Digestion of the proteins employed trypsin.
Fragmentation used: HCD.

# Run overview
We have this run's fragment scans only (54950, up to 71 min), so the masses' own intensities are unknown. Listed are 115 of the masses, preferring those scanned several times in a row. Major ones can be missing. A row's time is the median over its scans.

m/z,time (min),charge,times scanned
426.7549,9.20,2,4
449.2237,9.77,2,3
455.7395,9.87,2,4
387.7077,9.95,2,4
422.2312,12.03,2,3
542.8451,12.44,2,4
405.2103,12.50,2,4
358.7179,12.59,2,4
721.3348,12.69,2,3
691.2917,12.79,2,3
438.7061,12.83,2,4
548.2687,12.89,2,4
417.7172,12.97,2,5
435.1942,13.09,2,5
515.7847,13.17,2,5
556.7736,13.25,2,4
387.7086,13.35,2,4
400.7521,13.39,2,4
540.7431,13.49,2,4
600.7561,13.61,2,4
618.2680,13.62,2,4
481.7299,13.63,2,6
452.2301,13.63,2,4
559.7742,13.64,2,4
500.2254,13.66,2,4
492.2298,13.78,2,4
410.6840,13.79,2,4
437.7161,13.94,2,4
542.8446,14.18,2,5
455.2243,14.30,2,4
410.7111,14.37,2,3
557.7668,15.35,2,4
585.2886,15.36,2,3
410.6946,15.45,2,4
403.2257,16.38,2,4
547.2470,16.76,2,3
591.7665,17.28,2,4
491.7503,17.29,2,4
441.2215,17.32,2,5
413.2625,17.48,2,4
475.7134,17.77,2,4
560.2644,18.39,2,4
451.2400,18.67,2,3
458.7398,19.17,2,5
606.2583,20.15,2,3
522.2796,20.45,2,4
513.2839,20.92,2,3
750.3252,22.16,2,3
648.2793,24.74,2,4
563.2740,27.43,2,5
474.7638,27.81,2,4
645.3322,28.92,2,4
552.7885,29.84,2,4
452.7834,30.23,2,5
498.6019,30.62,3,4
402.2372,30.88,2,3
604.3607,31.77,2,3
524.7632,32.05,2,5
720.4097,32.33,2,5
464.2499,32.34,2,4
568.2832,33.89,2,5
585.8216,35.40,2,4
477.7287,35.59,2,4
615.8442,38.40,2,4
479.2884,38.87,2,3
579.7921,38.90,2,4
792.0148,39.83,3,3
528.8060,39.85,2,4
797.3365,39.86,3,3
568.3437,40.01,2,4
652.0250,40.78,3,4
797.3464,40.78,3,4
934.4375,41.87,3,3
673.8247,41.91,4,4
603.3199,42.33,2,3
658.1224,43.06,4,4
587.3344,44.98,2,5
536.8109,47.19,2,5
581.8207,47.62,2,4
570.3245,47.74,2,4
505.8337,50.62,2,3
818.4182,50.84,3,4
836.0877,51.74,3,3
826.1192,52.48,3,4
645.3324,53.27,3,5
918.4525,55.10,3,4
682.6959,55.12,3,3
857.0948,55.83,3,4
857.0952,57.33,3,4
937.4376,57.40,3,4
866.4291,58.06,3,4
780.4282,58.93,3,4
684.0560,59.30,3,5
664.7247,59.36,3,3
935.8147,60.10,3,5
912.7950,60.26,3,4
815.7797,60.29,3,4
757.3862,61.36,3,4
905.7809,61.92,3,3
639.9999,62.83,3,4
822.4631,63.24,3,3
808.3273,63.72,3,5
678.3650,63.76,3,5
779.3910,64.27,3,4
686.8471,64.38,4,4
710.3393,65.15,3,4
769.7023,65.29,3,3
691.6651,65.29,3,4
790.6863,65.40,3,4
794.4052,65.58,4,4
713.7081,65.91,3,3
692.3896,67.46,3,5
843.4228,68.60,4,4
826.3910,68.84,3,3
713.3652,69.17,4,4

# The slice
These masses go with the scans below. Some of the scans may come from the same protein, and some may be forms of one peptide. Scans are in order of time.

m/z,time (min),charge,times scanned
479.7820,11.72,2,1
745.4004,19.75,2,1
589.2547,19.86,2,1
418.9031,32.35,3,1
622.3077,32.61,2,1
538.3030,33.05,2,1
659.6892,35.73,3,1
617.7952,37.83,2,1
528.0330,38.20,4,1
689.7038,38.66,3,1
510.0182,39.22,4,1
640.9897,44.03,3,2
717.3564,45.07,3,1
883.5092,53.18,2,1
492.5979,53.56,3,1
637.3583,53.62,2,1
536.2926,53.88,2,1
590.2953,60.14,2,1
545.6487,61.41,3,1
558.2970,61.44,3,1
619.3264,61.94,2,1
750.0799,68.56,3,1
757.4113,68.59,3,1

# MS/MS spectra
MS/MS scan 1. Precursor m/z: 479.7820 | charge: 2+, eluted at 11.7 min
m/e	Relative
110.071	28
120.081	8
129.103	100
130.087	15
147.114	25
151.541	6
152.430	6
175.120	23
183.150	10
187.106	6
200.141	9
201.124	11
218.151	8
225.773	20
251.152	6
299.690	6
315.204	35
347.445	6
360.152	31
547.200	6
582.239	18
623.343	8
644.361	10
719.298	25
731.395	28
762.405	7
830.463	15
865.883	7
Ranked matches: {"KVSSLEPAK": "very high, 99%"}
Fragment matches: 129.103: y1-H2O, 315.204: b3, 731.395: y7, 147.114: y1, 130.087: y1-NH3, 830.463: y8, 201.124: y2-NH3, 644.361: b6, 200.141: y2-H2O, 218.151: y2

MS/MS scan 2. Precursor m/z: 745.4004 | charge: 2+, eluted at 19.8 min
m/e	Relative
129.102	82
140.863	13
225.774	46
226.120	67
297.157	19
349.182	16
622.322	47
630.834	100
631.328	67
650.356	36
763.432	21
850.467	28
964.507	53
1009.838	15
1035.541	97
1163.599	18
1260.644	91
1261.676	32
Ranked matches: {"KTPQANSITTVSSR": "very high, 99%"}
Fragment matches: 630.834: y12(2+), 1035.541: y10, 1260.644: y12, 226.120: internal PQ, 964.507: y9, 622.322: b6-H2O, 650.356: y6, 850.467: y8, 763.432: y7, 297.157: internal PQA, 1163.599: y11, 349.182: y3

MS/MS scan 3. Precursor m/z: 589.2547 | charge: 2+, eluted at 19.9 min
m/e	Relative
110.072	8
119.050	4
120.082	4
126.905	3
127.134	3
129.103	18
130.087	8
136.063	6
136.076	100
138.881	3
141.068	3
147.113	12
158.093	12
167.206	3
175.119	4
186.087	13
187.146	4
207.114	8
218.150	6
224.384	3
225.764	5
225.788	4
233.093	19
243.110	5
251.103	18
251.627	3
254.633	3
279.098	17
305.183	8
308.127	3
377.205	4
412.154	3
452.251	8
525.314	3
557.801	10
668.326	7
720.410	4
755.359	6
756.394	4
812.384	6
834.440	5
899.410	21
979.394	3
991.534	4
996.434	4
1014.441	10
Ranked matches: {"YDSGSSEFSAK": "very high, 99%"}
Fragment matches: 136.076: Y immonium, 899.410: y9, 251.103: a2, 129.103: y1-H2O, 279.098: b2, 147.113: y1, 1014.441: y10, 305.183: y3, 452.251: y4, 130.087: y1-NH3, 668.326: y6, 755.359: y7, 218.150: y2, 812.384: y8, 996.434: y10-H2O, 120.082: F immonium

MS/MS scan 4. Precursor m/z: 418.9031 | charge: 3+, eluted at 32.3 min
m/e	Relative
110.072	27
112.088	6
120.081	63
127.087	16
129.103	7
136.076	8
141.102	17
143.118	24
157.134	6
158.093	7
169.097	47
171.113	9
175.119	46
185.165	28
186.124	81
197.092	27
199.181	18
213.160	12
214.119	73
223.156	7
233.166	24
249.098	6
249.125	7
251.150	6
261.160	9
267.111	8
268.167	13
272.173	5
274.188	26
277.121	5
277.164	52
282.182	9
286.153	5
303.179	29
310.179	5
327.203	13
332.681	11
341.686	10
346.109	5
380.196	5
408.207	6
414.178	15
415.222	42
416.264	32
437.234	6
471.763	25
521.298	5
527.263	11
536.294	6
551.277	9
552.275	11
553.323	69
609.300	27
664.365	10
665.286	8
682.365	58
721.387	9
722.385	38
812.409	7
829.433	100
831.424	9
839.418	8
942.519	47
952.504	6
Ranked matches: {"VNVLFEHIQR": "very high, 99%"}
Fragment matches: 829.433: y6, 186.124: a2, 214.119: b2, 553.323: y4, 120.081: F immonium, 682.365: y5, 277.164: y4(2+), 942.519: y7, 175.119: y1, 415.222: y6(2+), 416.264: y3, 303.179: y2, 185.165: internal VL-CO, 110.072: H immonium, 197.092: b2-NH3, 471.763: y7(2+), 233.166: internal LF-CO, 414.178: internal FEH, 327.203: internal NVL, 213.160: internal VL, 527.263: internal LFEH, 332.681: y5-H2O(2+), 341.686: y5(2+), 261.160: internal LF, 267.111: internal EH, 249.125: internal FE-CO, 812.409: y6-NH3, 223.156: internal HI-CO, 158.093: y1-NH3, 112.088: R-NH3 immonium, 251.150: internal HI, 249.098: internal EH-H2O, 536.294: y4-NH3, 286.153: y2-NH3, 277.121: internal FE, 521.298: y8(2+), 380.196: internal EHI

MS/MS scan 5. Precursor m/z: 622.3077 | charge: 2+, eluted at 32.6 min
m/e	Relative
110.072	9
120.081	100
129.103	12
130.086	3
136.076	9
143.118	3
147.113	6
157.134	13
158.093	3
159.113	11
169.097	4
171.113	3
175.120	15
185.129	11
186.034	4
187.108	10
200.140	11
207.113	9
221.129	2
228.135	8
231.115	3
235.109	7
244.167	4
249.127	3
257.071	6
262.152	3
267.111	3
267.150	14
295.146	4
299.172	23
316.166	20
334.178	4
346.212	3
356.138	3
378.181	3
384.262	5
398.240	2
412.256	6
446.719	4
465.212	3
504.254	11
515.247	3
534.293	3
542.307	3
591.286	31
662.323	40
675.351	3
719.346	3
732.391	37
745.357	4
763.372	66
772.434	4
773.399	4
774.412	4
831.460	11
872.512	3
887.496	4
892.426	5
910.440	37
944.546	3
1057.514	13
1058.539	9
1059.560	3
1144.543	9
Ranked matches: {"VSFFTASGNASR": "very high, 99%"}
Fragment matches: 120.081: F immonium, 763.372: y8, 662.323: y7, 910.440: y9, 591.286: y6, 316.166: b3-H2O, 175.120: y1, 267.150: internal FF-CO, 1057.514: y10, 504.254: y5, 159.113: a2, 187.108: b2, 207.113: internal SF-CO, 1144.543: y11, 235.109: internal SF, 892.426: y9-H2O, 169.097: b2-H2O, 446.719: y9-H2O(2+), 295.146: internal FF, 334.178: b3, 745.357: y8-H2O, 158.093: y1-NH3, 262.152: y2

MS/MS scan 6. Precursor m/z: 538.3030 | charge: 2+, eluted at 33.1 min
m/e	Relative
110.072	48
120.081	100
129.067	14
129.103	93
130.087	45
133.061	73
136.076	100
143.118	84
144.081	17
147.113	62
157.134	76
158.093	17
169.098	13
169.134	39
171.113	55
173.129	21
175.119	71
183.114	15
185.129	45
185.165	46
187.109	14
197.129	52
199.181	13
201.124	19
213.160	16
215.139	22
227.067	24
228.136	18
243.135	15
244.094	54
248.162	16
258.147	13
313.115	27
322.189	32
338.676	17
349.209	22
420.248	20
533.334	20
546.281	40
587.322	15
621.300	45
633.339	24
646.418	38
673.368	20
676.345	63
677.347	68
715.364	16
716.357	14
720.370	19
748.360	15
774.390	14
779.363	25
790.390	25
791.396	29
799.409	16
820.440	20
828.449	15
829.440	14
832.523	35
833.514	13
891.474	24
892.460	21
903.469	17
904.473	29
Ranked matches: {"DQSVLLATTK": "very high, 99%"}
Fragment matches: 129.103: y1-H2O, 147.113: y1, 244.094: b2, 130.087: y1-NH3, 646.418: y6, 832.523: y8, 313.115: b3-H2O, 227.067: b2-NH3, 349.209: y3, 533.334: y5, 420.248: y4, 248.162: y2, 828.449: b8

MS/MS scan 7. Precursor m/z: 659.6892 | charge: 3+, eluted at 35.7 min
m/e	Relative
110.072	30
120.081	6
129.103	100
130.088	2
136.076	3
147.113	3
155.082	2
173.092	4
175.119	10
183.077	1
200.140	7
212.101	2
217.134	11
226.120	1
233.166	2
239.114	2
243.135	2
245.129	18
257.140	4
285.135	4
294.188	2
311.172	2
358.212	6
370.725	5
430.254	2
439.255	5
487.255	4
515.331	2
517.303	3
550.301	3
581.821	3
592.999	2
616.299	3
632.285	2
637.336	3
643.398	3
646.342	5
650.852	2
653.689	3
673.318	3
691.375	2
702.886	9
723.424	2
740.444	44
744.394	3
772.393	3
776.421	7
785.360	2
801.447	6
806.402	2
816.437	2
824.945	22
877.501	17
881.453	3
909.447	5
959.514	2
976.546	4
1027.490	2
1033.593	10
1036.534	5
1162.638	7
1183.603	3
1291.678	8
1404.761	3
Ranked matches: {"EAKPFIEEGVHPQNLIR": "very high, 99%"}
Fragment matches: 740.444: y6, 110.072: H immonium, 824.945: y14(2+), 245.129: internal PF, 877.501: y7, 217.134: internal PF-CO, 175.119: y1, 1033.593: y9, 702.886: y12(2+), 1291.678: y11, 200.140: internal AK, 776.421: y13(2+), 1162.638: y10, 358.212: internal PFI, 120.081: F immonium, 646.342: y11(2+), 370.725: y6(2+), 439.255: y7(2+), 487.255: internal PFIE, 173.092: a2, 1404.761: y12, 653.689: parent-H2O(3+), 673.318: internal PFIEEG, 550.301: y14(3+), 616.299: internal PFIEE, 581.821: y10(2+), 517.303: y9(2+), 637.336: y11-H2O(2+), 515.331: y4, 816.437: y14-NH3(2+), 311.172: b3-H2O, 592.999: y15(3+), 243.135: internal IE, 226.120: internal PQ, 183.077: b2-H2O

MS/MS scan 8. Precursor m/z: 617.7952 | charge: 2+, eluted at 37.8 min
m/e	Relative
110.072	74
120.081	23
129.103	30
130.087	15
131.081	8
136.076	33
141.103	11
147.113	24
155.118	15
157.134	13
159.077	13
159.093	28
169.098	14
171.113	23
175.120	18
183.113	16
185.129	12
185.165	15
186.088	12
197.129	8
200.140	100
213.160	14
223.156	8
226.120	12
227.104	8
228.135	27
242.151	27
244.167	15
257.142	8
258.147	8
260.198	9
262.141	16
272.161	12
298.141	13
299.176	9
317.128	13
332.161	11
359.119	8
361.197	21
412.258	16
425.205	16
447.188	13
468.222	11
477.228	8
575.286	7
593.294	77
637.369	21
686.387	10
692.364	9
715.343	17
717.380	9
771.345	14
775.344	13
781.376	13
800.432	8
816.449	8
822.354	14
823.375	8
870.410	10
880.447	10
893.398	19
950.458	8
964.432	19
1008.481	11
Ranked matches: {"HFDLFEAEAR": "moderate, 70%"}
Fragment matches: 110.072: H immonium, 120.081: F immonium, 175.120: y1, 771.345: b6-H2O, 950.458: y8, 257.142: a2, 575.286: y5

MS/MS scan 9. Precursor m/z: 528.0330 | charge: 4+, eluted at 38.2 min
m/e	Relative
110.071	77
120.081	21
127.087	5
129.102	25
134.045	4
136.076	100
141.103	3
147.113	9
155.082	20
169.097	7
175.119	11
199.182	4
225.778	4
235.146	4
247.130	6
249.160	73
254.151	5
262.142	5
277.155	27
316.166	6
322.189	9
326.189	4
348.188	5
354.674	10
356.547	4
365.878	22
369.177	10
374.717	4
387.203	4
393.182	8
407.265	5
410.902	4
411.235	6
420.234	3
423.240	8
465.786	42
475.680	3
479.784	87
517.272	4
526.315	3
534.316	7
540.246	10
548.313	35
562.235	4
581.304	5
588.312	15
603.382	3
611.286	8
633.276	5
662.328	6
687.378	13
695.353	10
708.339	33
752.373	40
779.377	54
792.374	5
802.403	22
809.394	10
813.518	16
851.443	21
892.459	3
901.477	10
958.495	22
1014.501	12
Ranked matches: {"RRPPSGPPLHYVGPFEFR": "very high, 99%"}
Fragment matches: 136.076: Y immonium, 479.784: b9(2+), 110.071: H immonium, 752.373: y6, 548.313: b10(2+), 365.878: b10(3+), 851.443: y7, 120.081: F immonium, 155.082: internal GP, 1014.501: y8, 175.119: y1, 695.353: y5, 322.189: y2, 423.240: b8(2+), 127.087: internal GP-CO, 254.151: internal VGP, 374.717: b7(2+), 326.189: b6(2+), 420.234: b11(3+)

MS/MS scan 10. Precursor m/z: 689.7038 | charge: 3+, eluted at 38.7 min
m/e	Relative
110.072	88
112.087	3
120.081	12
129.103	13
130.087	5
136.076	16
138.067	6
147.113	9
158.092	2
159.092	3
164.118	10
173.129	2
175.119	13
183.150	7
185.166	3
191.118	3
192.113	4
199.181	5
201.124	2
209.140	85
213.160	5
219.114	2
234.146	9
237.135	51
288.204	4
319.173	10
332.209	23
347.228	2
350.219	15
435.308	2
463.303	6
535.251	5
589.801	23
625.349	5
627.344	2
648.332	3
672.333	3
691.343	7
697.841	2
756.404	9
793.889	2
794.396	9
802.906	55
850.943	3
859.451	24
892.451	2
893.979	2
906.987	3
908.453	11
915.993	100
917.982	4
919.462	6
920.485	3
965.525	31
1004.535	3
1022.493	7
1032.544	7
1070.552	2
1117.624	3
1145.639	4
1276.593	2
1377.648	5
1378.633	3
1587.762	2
Ranked matches: {"HVLLPITDRNPYLSEGSR": "very high, 99%"}
Fragment matches: 915.993: y16(2+), 110.072: H immonium, 209.140: a2, 802.906: y14(2+), 237.135: b2, 965.525: y17(2+), 859.451: y15(2+), 332.209: b3-H2O, 589.801: y10(2+), 136.076: Y immonium, 350.219: b3, 175.119: y1, 908.453: y8, 319.173: y3, 794.396: y14-NH3(2+), 1022.493: y9, 463.303: b4, 213.160: internal VL, 1377.648: y12-NH3, 535.251: y5, 906.987: y16-H2O(2+), 850.943: y15-NH3(2+), 112.087: R-NH3 immonium, 648.332: y6, 185.166: internal VL-CO, 697.841: y12(2+), 173.129: internal LS-CO, 158.092: y1-NH3, 201.124: internal LS, 435.308: a4, 1276.593: y11-NH3

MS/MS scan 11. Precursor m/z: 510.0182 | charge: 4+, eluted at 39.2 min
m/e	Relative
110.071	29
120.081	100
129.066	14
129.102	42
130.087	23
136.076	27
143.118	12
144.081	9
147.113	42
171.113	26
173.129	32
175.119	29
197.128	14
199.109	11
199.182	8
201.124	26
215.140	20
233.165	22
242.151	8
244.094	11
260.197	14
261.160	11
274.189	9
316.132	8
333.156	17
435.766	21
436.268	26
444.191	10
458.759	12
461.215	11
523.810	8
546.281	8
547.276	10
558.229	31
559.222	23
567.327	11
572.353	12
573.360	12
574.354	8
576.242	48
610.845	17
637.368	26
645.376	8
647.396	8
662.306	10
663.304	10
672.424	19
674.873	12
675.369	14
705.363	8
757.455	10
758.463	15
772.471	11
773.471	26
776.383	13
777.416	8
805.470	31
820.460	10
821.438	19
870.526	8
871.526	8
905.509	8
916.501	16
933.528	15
Ranked matches: {"QGFQDLGASSLQSAHHLLK": "very high, 99%"}
Fragment matches: 120.081: F immonium, 576.242: b5, 129.102: y1-H2O, 147.113: y1, 173.129: internal SL-CO, 805.470: y7, 558.229: b5-H2O, 110.071: H immonium, 171.113: internal LG, 201.124: internal SL, 130.087: y1-NH3, 559.222: b5-NH3, 610.845: y11(2+), 333.156: b3, 916.501: y8-NH3, 933.528: y8, 675.369: y13(2+) iso1, 129.066: internal GA, 260.197: y2, 143.118: internal LG-CO, 674.873: y13(2+), 458.759: y8-NH3(2+), 461.215: b4, 567.327: y10(2+), 244.094: internal QD, 444.191: b4-NH3, 523.810: y9(2+), 242.151: internal LQ, 316.132: b3-NH3, 647.396: y5

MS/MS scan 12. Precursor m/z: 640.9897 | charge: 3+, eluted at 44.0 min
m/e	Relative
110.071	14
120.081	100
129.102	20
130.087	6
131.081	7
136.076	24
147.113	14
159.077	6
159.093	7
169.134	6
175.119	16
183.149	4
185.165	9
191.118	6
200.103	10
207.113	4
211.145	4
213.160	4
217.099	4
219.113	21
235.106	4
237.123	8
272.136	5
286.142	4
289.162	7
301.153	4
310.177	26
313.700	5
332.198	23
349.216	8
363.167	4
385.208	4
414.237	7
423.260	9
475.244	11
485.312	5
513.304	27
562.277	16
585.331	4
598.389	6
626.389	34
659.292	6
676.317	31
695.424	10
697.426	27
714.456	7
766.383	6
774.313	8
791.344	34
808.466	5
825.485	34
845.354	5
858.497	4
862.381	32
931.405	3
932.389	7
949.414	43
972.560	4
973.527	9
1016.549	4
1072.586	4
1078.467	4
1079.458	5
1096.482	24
Ranked matches: {"KGDIVLAQFSADNSWNR": "moderate, 65%", "KGDLVLAQFSADNSWNR": "very low, 30%"}
The I/L forms fit the peaks equally well.
Fragment matches (best match): 120.081: F immonium, 949.414: y8, 825.485: b8, 626.389: b6, 791.344: y6, 862.381: y7, 676.317: y5, 697.426: b7, 513.304: b5, 1096.482: y9, 175.119: y1, 562.277: y4, 475.244: y3, 200.103: internal AQ, 185.165: internal IV-CO, 349.216: b7(2+), 774.313: y6-NH3, 159.093: W immonium, 289.162: y2, 932.389: y8-NH3, 414.237: b4, 131.081: internal SA-CO, 659.292: y5-NH3, 159.077: internal SA, 485.312: a5, 845.354: y7-NH3, 313.700: b6(2+), 808.466: b8-NH3, 272.136: y2-NH3, 1079.458: y9-NH3, 301.153: b3, 217.099: internal FS-H2O, 286.142: internal GDI, 235.106: internal FS, 1078.467: y9-H2O, 213.160: internal IV, 972.560: b9, 385.208: internal GDIV, 207.113: internal FS-CO, 363.167: internal QFS, 931.405: y8-H2O

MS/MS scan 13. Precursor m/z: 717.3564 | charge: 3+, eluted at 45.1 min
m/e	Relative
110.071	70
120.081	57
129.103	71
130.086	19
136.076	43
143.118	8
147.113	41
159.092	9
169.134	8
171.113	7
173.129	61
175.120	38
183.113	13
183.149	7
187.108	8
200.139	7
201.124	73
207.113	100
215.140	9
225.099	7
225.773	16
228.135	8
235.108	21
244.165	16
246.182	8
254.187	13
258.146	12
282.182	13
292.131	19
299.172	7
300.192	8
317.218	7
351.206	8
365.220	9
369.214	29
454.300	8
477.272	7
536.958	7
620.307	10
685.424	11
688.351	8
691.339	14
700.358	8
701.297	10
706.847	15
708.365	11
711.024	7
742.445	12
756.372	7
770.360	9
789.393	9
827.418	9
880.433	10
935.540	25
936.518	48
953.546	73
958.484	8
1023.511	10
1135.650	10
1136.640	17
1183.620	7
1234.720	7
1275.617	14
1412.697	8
Ranked matches: {"SFGVTFVHGDLYDHESLVK": "very high, 99%"}
Fragment matches: 207.113: a2, 129.103: y1-H2O, 110.071: H immonium, 120.081: F immonium, 136.076: Y immonium, 147.113: y1, 235.108: b2, 292.131: b3, 130.086: y1-NH3, 706.847: y12(2+), 1275.617: y11, 282.182: internal SLV-H2O, 258.146: internal GVT, 1023.511: y18-NH3(2+), 880.433: y15(2+), 215.140: y4-NH3(2+), 827.418: y7, 246.182: y2, 958.484: y17(2+), 300.192: internal SLV, 1412.697: y12, 688.351: y18(3+), 756.372: y13(2+)

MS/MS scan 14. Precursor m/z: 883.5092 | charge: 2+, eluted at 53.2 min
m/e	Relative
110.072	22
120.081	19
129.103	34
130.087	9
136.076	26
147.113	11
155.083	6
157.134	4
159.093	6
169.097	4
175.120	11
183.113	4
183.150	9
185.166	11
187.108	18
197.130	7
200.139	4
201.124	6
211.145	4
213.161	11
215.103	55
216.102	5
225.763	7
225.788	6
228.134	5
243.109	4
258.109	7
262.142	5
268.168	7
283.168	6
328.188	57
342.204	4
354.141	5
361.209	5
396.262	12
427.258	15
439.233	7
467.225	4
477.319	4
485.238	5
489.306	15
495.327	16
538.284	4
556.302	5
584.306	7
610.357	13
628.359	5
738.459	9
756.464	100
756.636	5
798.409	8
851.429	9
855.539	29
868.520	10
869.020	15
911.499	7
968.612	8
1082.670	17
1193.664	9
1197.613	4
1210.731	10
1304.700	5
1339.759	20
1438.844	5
Ranked matches: {"DVLVEQNIVPGIKVDK": "very high, 99%"}
Fragment matches: 756.464: y7, 328.188: b3, 215.103: b2, 129.103: y1-H2O, 855.539: y8, 1339.759: y12, 187.108: a2, 1082.670: y10, 427.258: b4, 489.306: y4, 610.357: internal PGIKVD, 396.262: internal PGIK, 213.161: internal VL, 147.113: y1, 185.166: internal VL-CO, 1210.731: y11, 738.459: y7-H2O, 130.087: y1-NH3, 968.612: y9, 798.409: b7, 268.168: internal PGI, 197.130: internal VP, 258.109: internal EQ, 911.499: b8, 155.083: internal PG, 262.142: y2, 556.302: b5, 361.209: y3, 228.134: internal NI, 485.238: internal EQNI, 1438.844: y13, 342.204: internal LVE, 538.284: b5-H2O, 243.109: internal QN, 200.139: internal NI-CO

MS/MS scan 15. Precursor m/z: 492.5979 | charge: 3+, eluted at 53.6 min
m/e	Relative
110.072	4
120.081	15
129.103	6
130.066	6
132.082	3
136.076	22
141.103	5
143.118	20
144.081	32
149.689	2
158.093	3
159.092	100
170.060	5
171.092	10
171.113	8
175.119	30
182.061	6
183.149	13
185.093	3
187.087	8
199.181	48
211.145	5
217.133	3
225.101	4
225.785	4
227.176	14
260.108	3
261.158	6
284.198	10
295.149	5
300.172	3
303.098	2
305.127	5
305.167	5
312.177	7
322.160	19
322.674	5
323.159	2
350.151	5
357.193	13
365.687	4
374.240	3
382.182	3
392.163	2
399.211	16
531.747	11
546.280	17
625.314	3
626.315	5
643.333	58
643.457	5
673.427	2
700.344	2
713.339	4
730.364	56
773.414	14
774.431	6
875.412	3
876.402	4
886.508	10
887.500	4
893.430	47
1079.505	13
Ranked matches: {"LLGLWYSPFSHR": "very high, 99%"}
Fragment matches: 159.092: W immonium, 643.333: y5, 730.364: y6, 199.181: a2, 893.430: y7, 175.119: y1, 136.076: Y immonium, 143.118: internal LG-CO, 546.280: y4, 399.211: y3, 120.081: F immonium, 227.176: b2, 357.193: internal GLW, 1079.505: y8, 531.747: y8-NH3(2+), 284.198: b3, 171.113: internal LG, 312.177: y2, 350.151: internal WY, 295.149: y2-NH3, 110.072: H immonium, 876.402: y7-NH3, 365.687: y6(2+), 713.339: y6-NH3, 158.093: y1-NH3, 300.172: internal LW, 625.314: y10(2+), 875.412: y7-H2O, 185.093: internal SP, 382.182: y3-NH3

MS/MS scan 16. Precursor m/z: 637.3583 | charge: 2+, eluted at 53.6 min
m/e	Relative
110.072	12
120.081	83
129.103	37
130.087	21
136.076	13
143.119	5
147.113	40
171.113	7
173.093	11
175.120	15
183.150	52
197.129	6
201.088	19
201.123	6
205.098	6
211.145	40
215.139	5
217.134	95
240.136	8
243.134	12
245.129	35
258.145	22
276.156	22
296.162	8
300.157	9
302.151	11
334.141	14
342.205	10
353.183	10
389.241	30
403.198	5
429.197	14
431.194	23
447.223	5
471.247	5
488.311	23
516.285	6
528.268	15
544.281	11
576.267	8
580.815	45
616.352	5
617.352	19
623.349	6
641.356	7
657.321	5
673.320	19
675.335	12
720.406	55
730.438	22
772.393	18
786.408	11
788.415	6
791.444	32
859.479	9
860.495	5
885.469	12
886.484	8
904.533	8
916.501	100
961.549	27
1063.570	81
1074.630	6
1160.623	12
Ranked matches: {"LPFGEIEVLEK": "very high, 99%"}
Fragment matches: 916.501: y8, 217.134: internal PF-CO, 120.081: F immonium, 1063.570: y9, 183.150: a2, 580.815: y10(2+), 211.145: b2, 147.113: y1, 129.103: y1-H2O, 245.129: internal PF, 389.241: y3, 431.194: internal PFGE, 488.311: y4, 276.156: y2, 730.438: y6, 258.145: y2-H2O, 130.087: y1-NH3, 673.320: internal PFGEIE, 617.352: y5, 334.141: internal FGE, 429.197: internal GEIE, 243.134: internal EI, 885.469: b8, 1160.623: y10, 544.281: b5, 302.151: internal PFG, 786.408: b7, 342.205: internal IEV, 859.479: y7, 300.157: internal GEI, 205.098: internal FG, 516.285: a5, 215.139: internal EI-CO, 471.247: internal EIEV, 447.223: internal FGEI

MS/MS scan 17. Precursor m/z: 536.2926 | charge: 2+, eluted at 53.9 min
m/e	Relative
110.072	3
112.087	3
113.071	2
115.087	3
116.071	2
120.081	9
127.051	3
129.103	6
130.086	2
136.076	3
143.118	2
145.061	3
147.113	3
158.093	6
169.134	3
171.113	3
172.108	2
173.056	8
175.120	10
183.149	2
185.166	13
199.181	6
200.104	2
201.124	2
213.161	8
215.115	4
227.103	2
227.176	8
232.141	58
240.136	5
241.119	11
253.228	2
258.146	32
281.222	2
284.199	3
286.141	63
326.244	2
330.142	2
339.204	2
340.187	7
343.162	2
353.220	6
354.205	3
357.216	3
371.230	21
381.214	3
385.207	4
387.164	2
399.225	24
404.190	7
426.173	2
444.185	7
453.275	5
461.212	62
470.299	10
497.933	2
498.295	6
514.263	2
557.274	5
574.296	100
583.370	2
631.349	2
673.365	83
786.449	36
Ranked matches: {"N[+0.9840]GLLVLGGDGR": "very high, 99%"}
Fragment matches: 574.296: y6, 673.365: y7, 286.141: b3, 461.212: y5, 232.141: y2, 786.449: y8, 258.146: a3, 399.225: b4, 371.230: a4, 185.166: internal LV-CO, 470.299: a5, 175.120: y1, 213.161: internal LV, 227.176: internal LL, 173.056: b2, 404.190: y4, 444.185: y5-NH3, 158.093: y1-NH3, 498.295: b5, 199.181: internal LL-CO, 557.274: y6-NH3, 215.115: y2-NH3, 145.061: a2, 112.087: R-NH3 immonium, 381.214: b4-H2O, 171.113: internal GL, 284.199: internal GLL, 330.142: y3-NH3, 326.244: internal LLV, 343.162: internal LGGD, 387.164: y4-NH3, 143.118: internal GL-CO

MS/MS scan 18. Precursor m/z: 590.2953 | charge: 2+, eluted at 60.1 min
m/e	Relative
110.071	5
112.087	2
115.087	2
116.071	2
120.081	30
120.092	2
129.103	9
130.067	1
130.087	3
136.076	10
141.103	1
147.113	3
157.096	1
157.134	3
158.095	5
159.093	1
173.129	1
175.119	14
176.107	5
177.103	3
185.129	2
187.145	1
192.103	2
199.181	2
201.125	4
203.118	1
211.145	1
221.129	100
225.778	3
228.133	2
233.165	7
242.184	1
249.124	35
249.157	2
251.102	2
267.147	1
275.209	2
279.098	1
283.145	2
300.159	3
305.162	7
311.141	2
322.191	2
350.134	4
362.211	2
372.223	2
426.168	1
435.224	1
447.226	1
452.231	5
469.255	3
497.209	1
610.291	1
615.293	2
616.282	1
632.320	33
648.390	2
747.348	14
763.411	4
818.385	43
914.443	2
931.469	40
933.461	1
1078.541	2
Ranked matches: {"TFIADYFFR": "very high, 99%"}
Fragment matches: 221.129: a2, 818.385: y6, 931.469: y7, 249.124: b2, 632.320: y4, 120.081: F immonium, 747.348: y5, 175.119: y1, 136.076: Y immonium, 305.162: y2-NH3, 158.095: y1-NH3, 452.231: y3-NH3, 350.134: internal ADY, 300.159: internal IAD, 469.255: y3, 157.134: internal IA-CO, 311.141: internal YF, 185.129: internal IA, 322.191: y2, 1078.541: y8, 615.293: y4-NH3, 283.145: internal YF-CO, 914.443: y7-NH3, 251.102: internal DY-CO, 362.211: b3, 112.087: R-NH3 immonium, 279.098: internal DY, 447.226: internal FIAD, 426.168: internal DYF

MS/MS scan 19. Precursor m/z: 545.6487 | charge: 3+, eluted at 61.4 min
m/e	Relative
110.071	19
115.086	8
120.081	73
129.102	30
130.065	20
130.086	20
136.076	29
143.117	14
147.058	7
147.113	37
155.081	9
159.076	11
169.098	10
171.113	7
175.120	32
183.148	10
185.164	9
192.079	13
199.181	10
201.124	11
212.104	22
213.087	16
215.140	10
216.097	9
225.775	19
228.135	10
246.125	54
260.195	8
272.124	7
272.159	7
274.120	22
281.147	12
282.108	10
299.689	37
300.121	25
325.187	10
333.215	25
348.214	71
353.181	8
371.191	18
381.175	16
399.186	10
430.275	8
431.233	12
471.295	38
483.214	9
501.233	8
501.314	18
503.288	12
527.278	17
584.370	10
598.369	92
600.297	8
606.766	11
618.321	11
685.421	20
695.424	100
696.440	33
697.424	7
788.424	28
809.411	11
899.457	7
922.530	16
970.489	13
Ranked matches: {"TGGLGDVLGGLPPALAAR": "high, 90%"}
Fragment matches: 695.424: y7, 598.369: y6, 348.214: y7(2+), 299.689: y6(2+), 175.120: y1, 501.314: y5, 922.530: y10, 809.411: b10-H2O, 159.076: b2, 228.135: internal GGL, 325.187: internal GGLP, 216.097: b3, 483.214: b6-H2O, 501.233: b6, 600.297: b7, 430.275: y4, 272.124: internal GDV

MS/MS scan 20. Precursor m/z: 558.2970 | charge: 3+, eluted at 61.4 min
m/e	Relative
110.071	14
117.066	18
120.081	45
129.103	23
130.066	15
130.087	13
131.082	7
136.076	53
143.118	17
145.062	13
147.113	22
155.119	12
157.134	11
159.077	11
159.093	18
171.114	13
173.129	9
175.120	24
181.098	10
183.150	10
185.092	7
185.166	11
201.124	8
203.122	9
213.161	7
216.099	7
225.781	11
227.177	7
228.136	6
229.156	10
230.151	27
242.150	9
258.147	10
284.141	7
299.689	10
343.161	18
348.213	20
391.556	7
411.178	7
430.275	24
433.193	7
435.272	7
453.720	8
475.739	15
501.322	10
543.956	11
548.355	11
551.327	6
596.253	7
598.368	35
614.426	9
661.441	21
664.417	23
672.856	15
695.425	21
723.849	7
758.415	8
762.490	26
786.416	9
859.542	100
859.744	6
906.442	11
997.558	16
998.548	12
Compared with scan 19, this peptide measures about 37.94 Da heavier. The peaks in common include that scan's b3, y1, y4, y5, y6, y6(2+), y7 and y7(2+).
Ranked matches: {"TGGLGDVLGGLPPALAAR + a potassium ion in place of a proton (+37.956 Da) (site open)": "high, 90%"}
Fragment matches: 598.368: y6, 430.275: y4, 175.120: y1, 695.425: y7, 348.213: y7(2+), 672.856: y14(2+), 159.077: b2, 299.689: y6(2+), 501.322: y5, 786.416: y17(2+), 216.099: b3, 131.082: a2

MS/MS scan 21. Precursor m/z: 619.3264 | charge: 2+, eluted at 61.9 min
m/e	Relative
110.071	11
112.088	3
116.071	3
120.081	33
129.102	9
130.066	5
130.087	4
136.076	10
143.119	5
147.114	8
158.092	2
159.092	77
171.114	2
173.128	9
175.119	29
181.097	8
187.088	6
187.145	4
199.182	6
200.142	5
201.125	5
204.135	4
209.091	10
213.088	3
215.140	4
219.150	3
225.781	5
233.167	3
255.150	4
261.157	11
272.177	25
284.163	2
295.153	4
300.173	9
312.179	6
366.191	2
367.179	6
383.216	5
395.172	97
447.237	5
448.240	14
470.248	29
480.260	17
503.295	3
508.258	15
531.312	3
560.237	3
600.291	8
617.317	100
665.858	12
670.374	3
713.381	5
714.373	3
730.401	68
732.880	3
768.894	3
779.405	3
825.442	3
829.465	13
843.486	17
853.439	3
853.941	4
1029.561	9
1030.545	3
Ranked matches: {"[-17.0265]-QPWLIFSAHR": "very high, 99%"}
Fragment matches: 617.317: y5, 395.172: b3, 159.092: W immonium, 730.401: y6, 120.081: F immonium, 470.248: y4, 175.119: y1, 272.177: internal WL-CO, 480.260: a4, 843.486: y7, 508.258: b4, 110.071: H immonium, 209.091: b2, 300.173: internal WL, 1029.561: y8, 181.097: a2, 600.291: y5-NH3, 367.179: a3, 312.179: y2, 713.381: y6-NH3, 383.216: y3, 295.153: y2-NH3, 112.088: R-NH3 immonium, 158.092: y1-NH3, 366.191: y3-NH3

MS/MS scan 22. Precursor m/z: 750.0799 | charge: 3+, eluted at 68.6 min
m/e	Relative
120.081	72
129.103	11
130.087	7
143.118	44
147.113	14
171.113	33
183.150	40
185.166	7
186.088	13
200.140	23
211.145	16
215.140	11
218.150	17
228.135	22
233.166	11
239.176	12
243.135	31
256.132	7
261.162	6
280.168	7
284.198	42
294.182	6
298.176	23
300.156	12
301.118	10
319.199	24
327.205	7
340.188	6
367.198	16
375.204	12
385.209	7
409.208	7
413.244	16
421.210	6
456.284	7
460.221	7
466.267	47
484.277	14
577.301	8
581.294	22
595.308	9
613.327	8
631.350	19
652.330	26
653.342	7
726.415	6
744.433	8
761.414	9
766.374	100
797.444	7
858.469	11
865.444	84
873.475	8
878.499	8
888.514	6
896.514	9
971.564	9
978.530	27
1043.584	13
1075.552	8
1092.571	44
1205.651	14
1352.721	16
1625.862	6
Ranked matches: {"GLIEPISSVFINLVNADFTAK": "very high, 99%"}
Fragment matches: 766.374: y7, 865.444: y8, 120.081: F immonium, 466.267: y4, 1092.571: y10, 143.118: a2, 284.198: b3, 183.150: internal PI-CO, 171.113: b2, 243.135: internal IE, 978.530: y9, 652.330: y6, 319.199: y3, 200.140: y2-H2O, 298.176: internal PIS, 228.135: internal IN, 581.294: y5, 631.350: internal PISSVF, 218.150: y2, 413.244: b4, 1352.721: y12, 211.145: internal PI, 1205.651: y11, 147.113: y1, 484.277: internal PISSV, 1043.584: b10, 186.088: internal NA, 375.204: internal FIN, 215.140: internal IE-CO, 233.166: internal FI-CO, 129.103: y1-H2O, 301.118: internal NAD, 896.514: b9, 878.499: b9-H2O, 1075.552: y10-NH3, 280.168: internal PIS-H2O, 327.205: internal NLV, 385.209: internal PISS, 797.444: b8, 130.087: y1-NH3, 1625.862: y15, 261.162: internal FI, 340.188: internal IEP, 421.210: internal SSVF

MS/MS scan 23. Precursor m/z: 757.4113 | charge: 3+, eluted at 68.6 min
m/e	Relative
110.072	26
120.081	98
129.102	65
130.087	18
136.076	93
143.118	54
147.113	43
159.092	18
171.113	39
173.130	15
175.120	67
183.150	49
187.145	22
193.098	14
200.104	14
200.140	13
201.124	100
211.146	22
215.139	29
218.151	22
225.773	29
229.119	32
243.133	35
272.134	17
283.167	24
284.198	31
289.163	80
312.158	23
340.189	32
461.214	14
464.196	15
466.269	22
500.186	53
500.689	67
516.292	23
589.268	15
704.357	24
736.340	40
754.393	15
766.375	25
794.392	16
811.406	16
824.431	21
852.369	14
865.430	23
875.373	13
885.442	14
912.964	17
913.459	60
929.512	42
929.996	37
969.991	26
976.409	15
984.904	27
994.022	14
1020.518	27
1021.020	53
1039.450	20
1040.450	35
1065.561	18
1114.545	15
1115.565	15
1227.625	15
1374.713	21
Ranked matches: none found

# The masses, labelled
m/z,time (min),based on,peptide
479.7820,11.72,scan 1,KVSSLEPAK
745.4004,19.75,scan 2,KTPQANSITTVSSR
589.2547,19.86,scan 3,YDSGSSEFSAK
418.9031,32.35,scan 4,VNVLFEHIQR
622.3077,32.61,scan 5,VSFFTASGNASR
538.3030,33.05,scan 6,DQSVLLATTK
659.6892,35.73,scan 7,EAKPFIEEGVHPQNLIR
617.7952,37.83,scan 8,HFDLFEAEAR (uncertain)
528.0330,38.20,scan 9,RRPPSGPPLHYVGPFEFR
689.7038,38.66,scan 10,HVLLPITDRNPYLSEGSR
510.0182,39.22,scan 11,QGFQDLGASSLQSAHHLLK
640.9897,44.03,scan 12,KGDIVLAQFSADNSWNR (I or L uncertain)
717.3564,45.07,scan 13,SFGVTFVHGDLYDHESLVK
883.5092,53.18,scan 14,DVLVEQNIVPGIKVDK
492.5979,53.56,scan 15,LLGLWYSPFSHR
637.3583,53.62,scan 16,LPFGEIEVLEK
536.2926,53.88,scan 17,N[+0.9840]GLLVLGGDGR
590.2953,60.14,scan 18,TFIADYFFR
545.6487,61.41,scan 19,TGGLGDVLGGLPPALAAR
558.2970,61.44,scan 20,TGGLGDVLGGLPPALAAR + a potassium ion in place of a proton (+37.956 Da) (site open)
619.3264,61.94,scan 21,[-17.0265]-QPWLIFSAHR
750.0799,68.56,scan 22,GLIEPISSVFINLVNADFTAK
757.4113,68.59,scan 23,unknown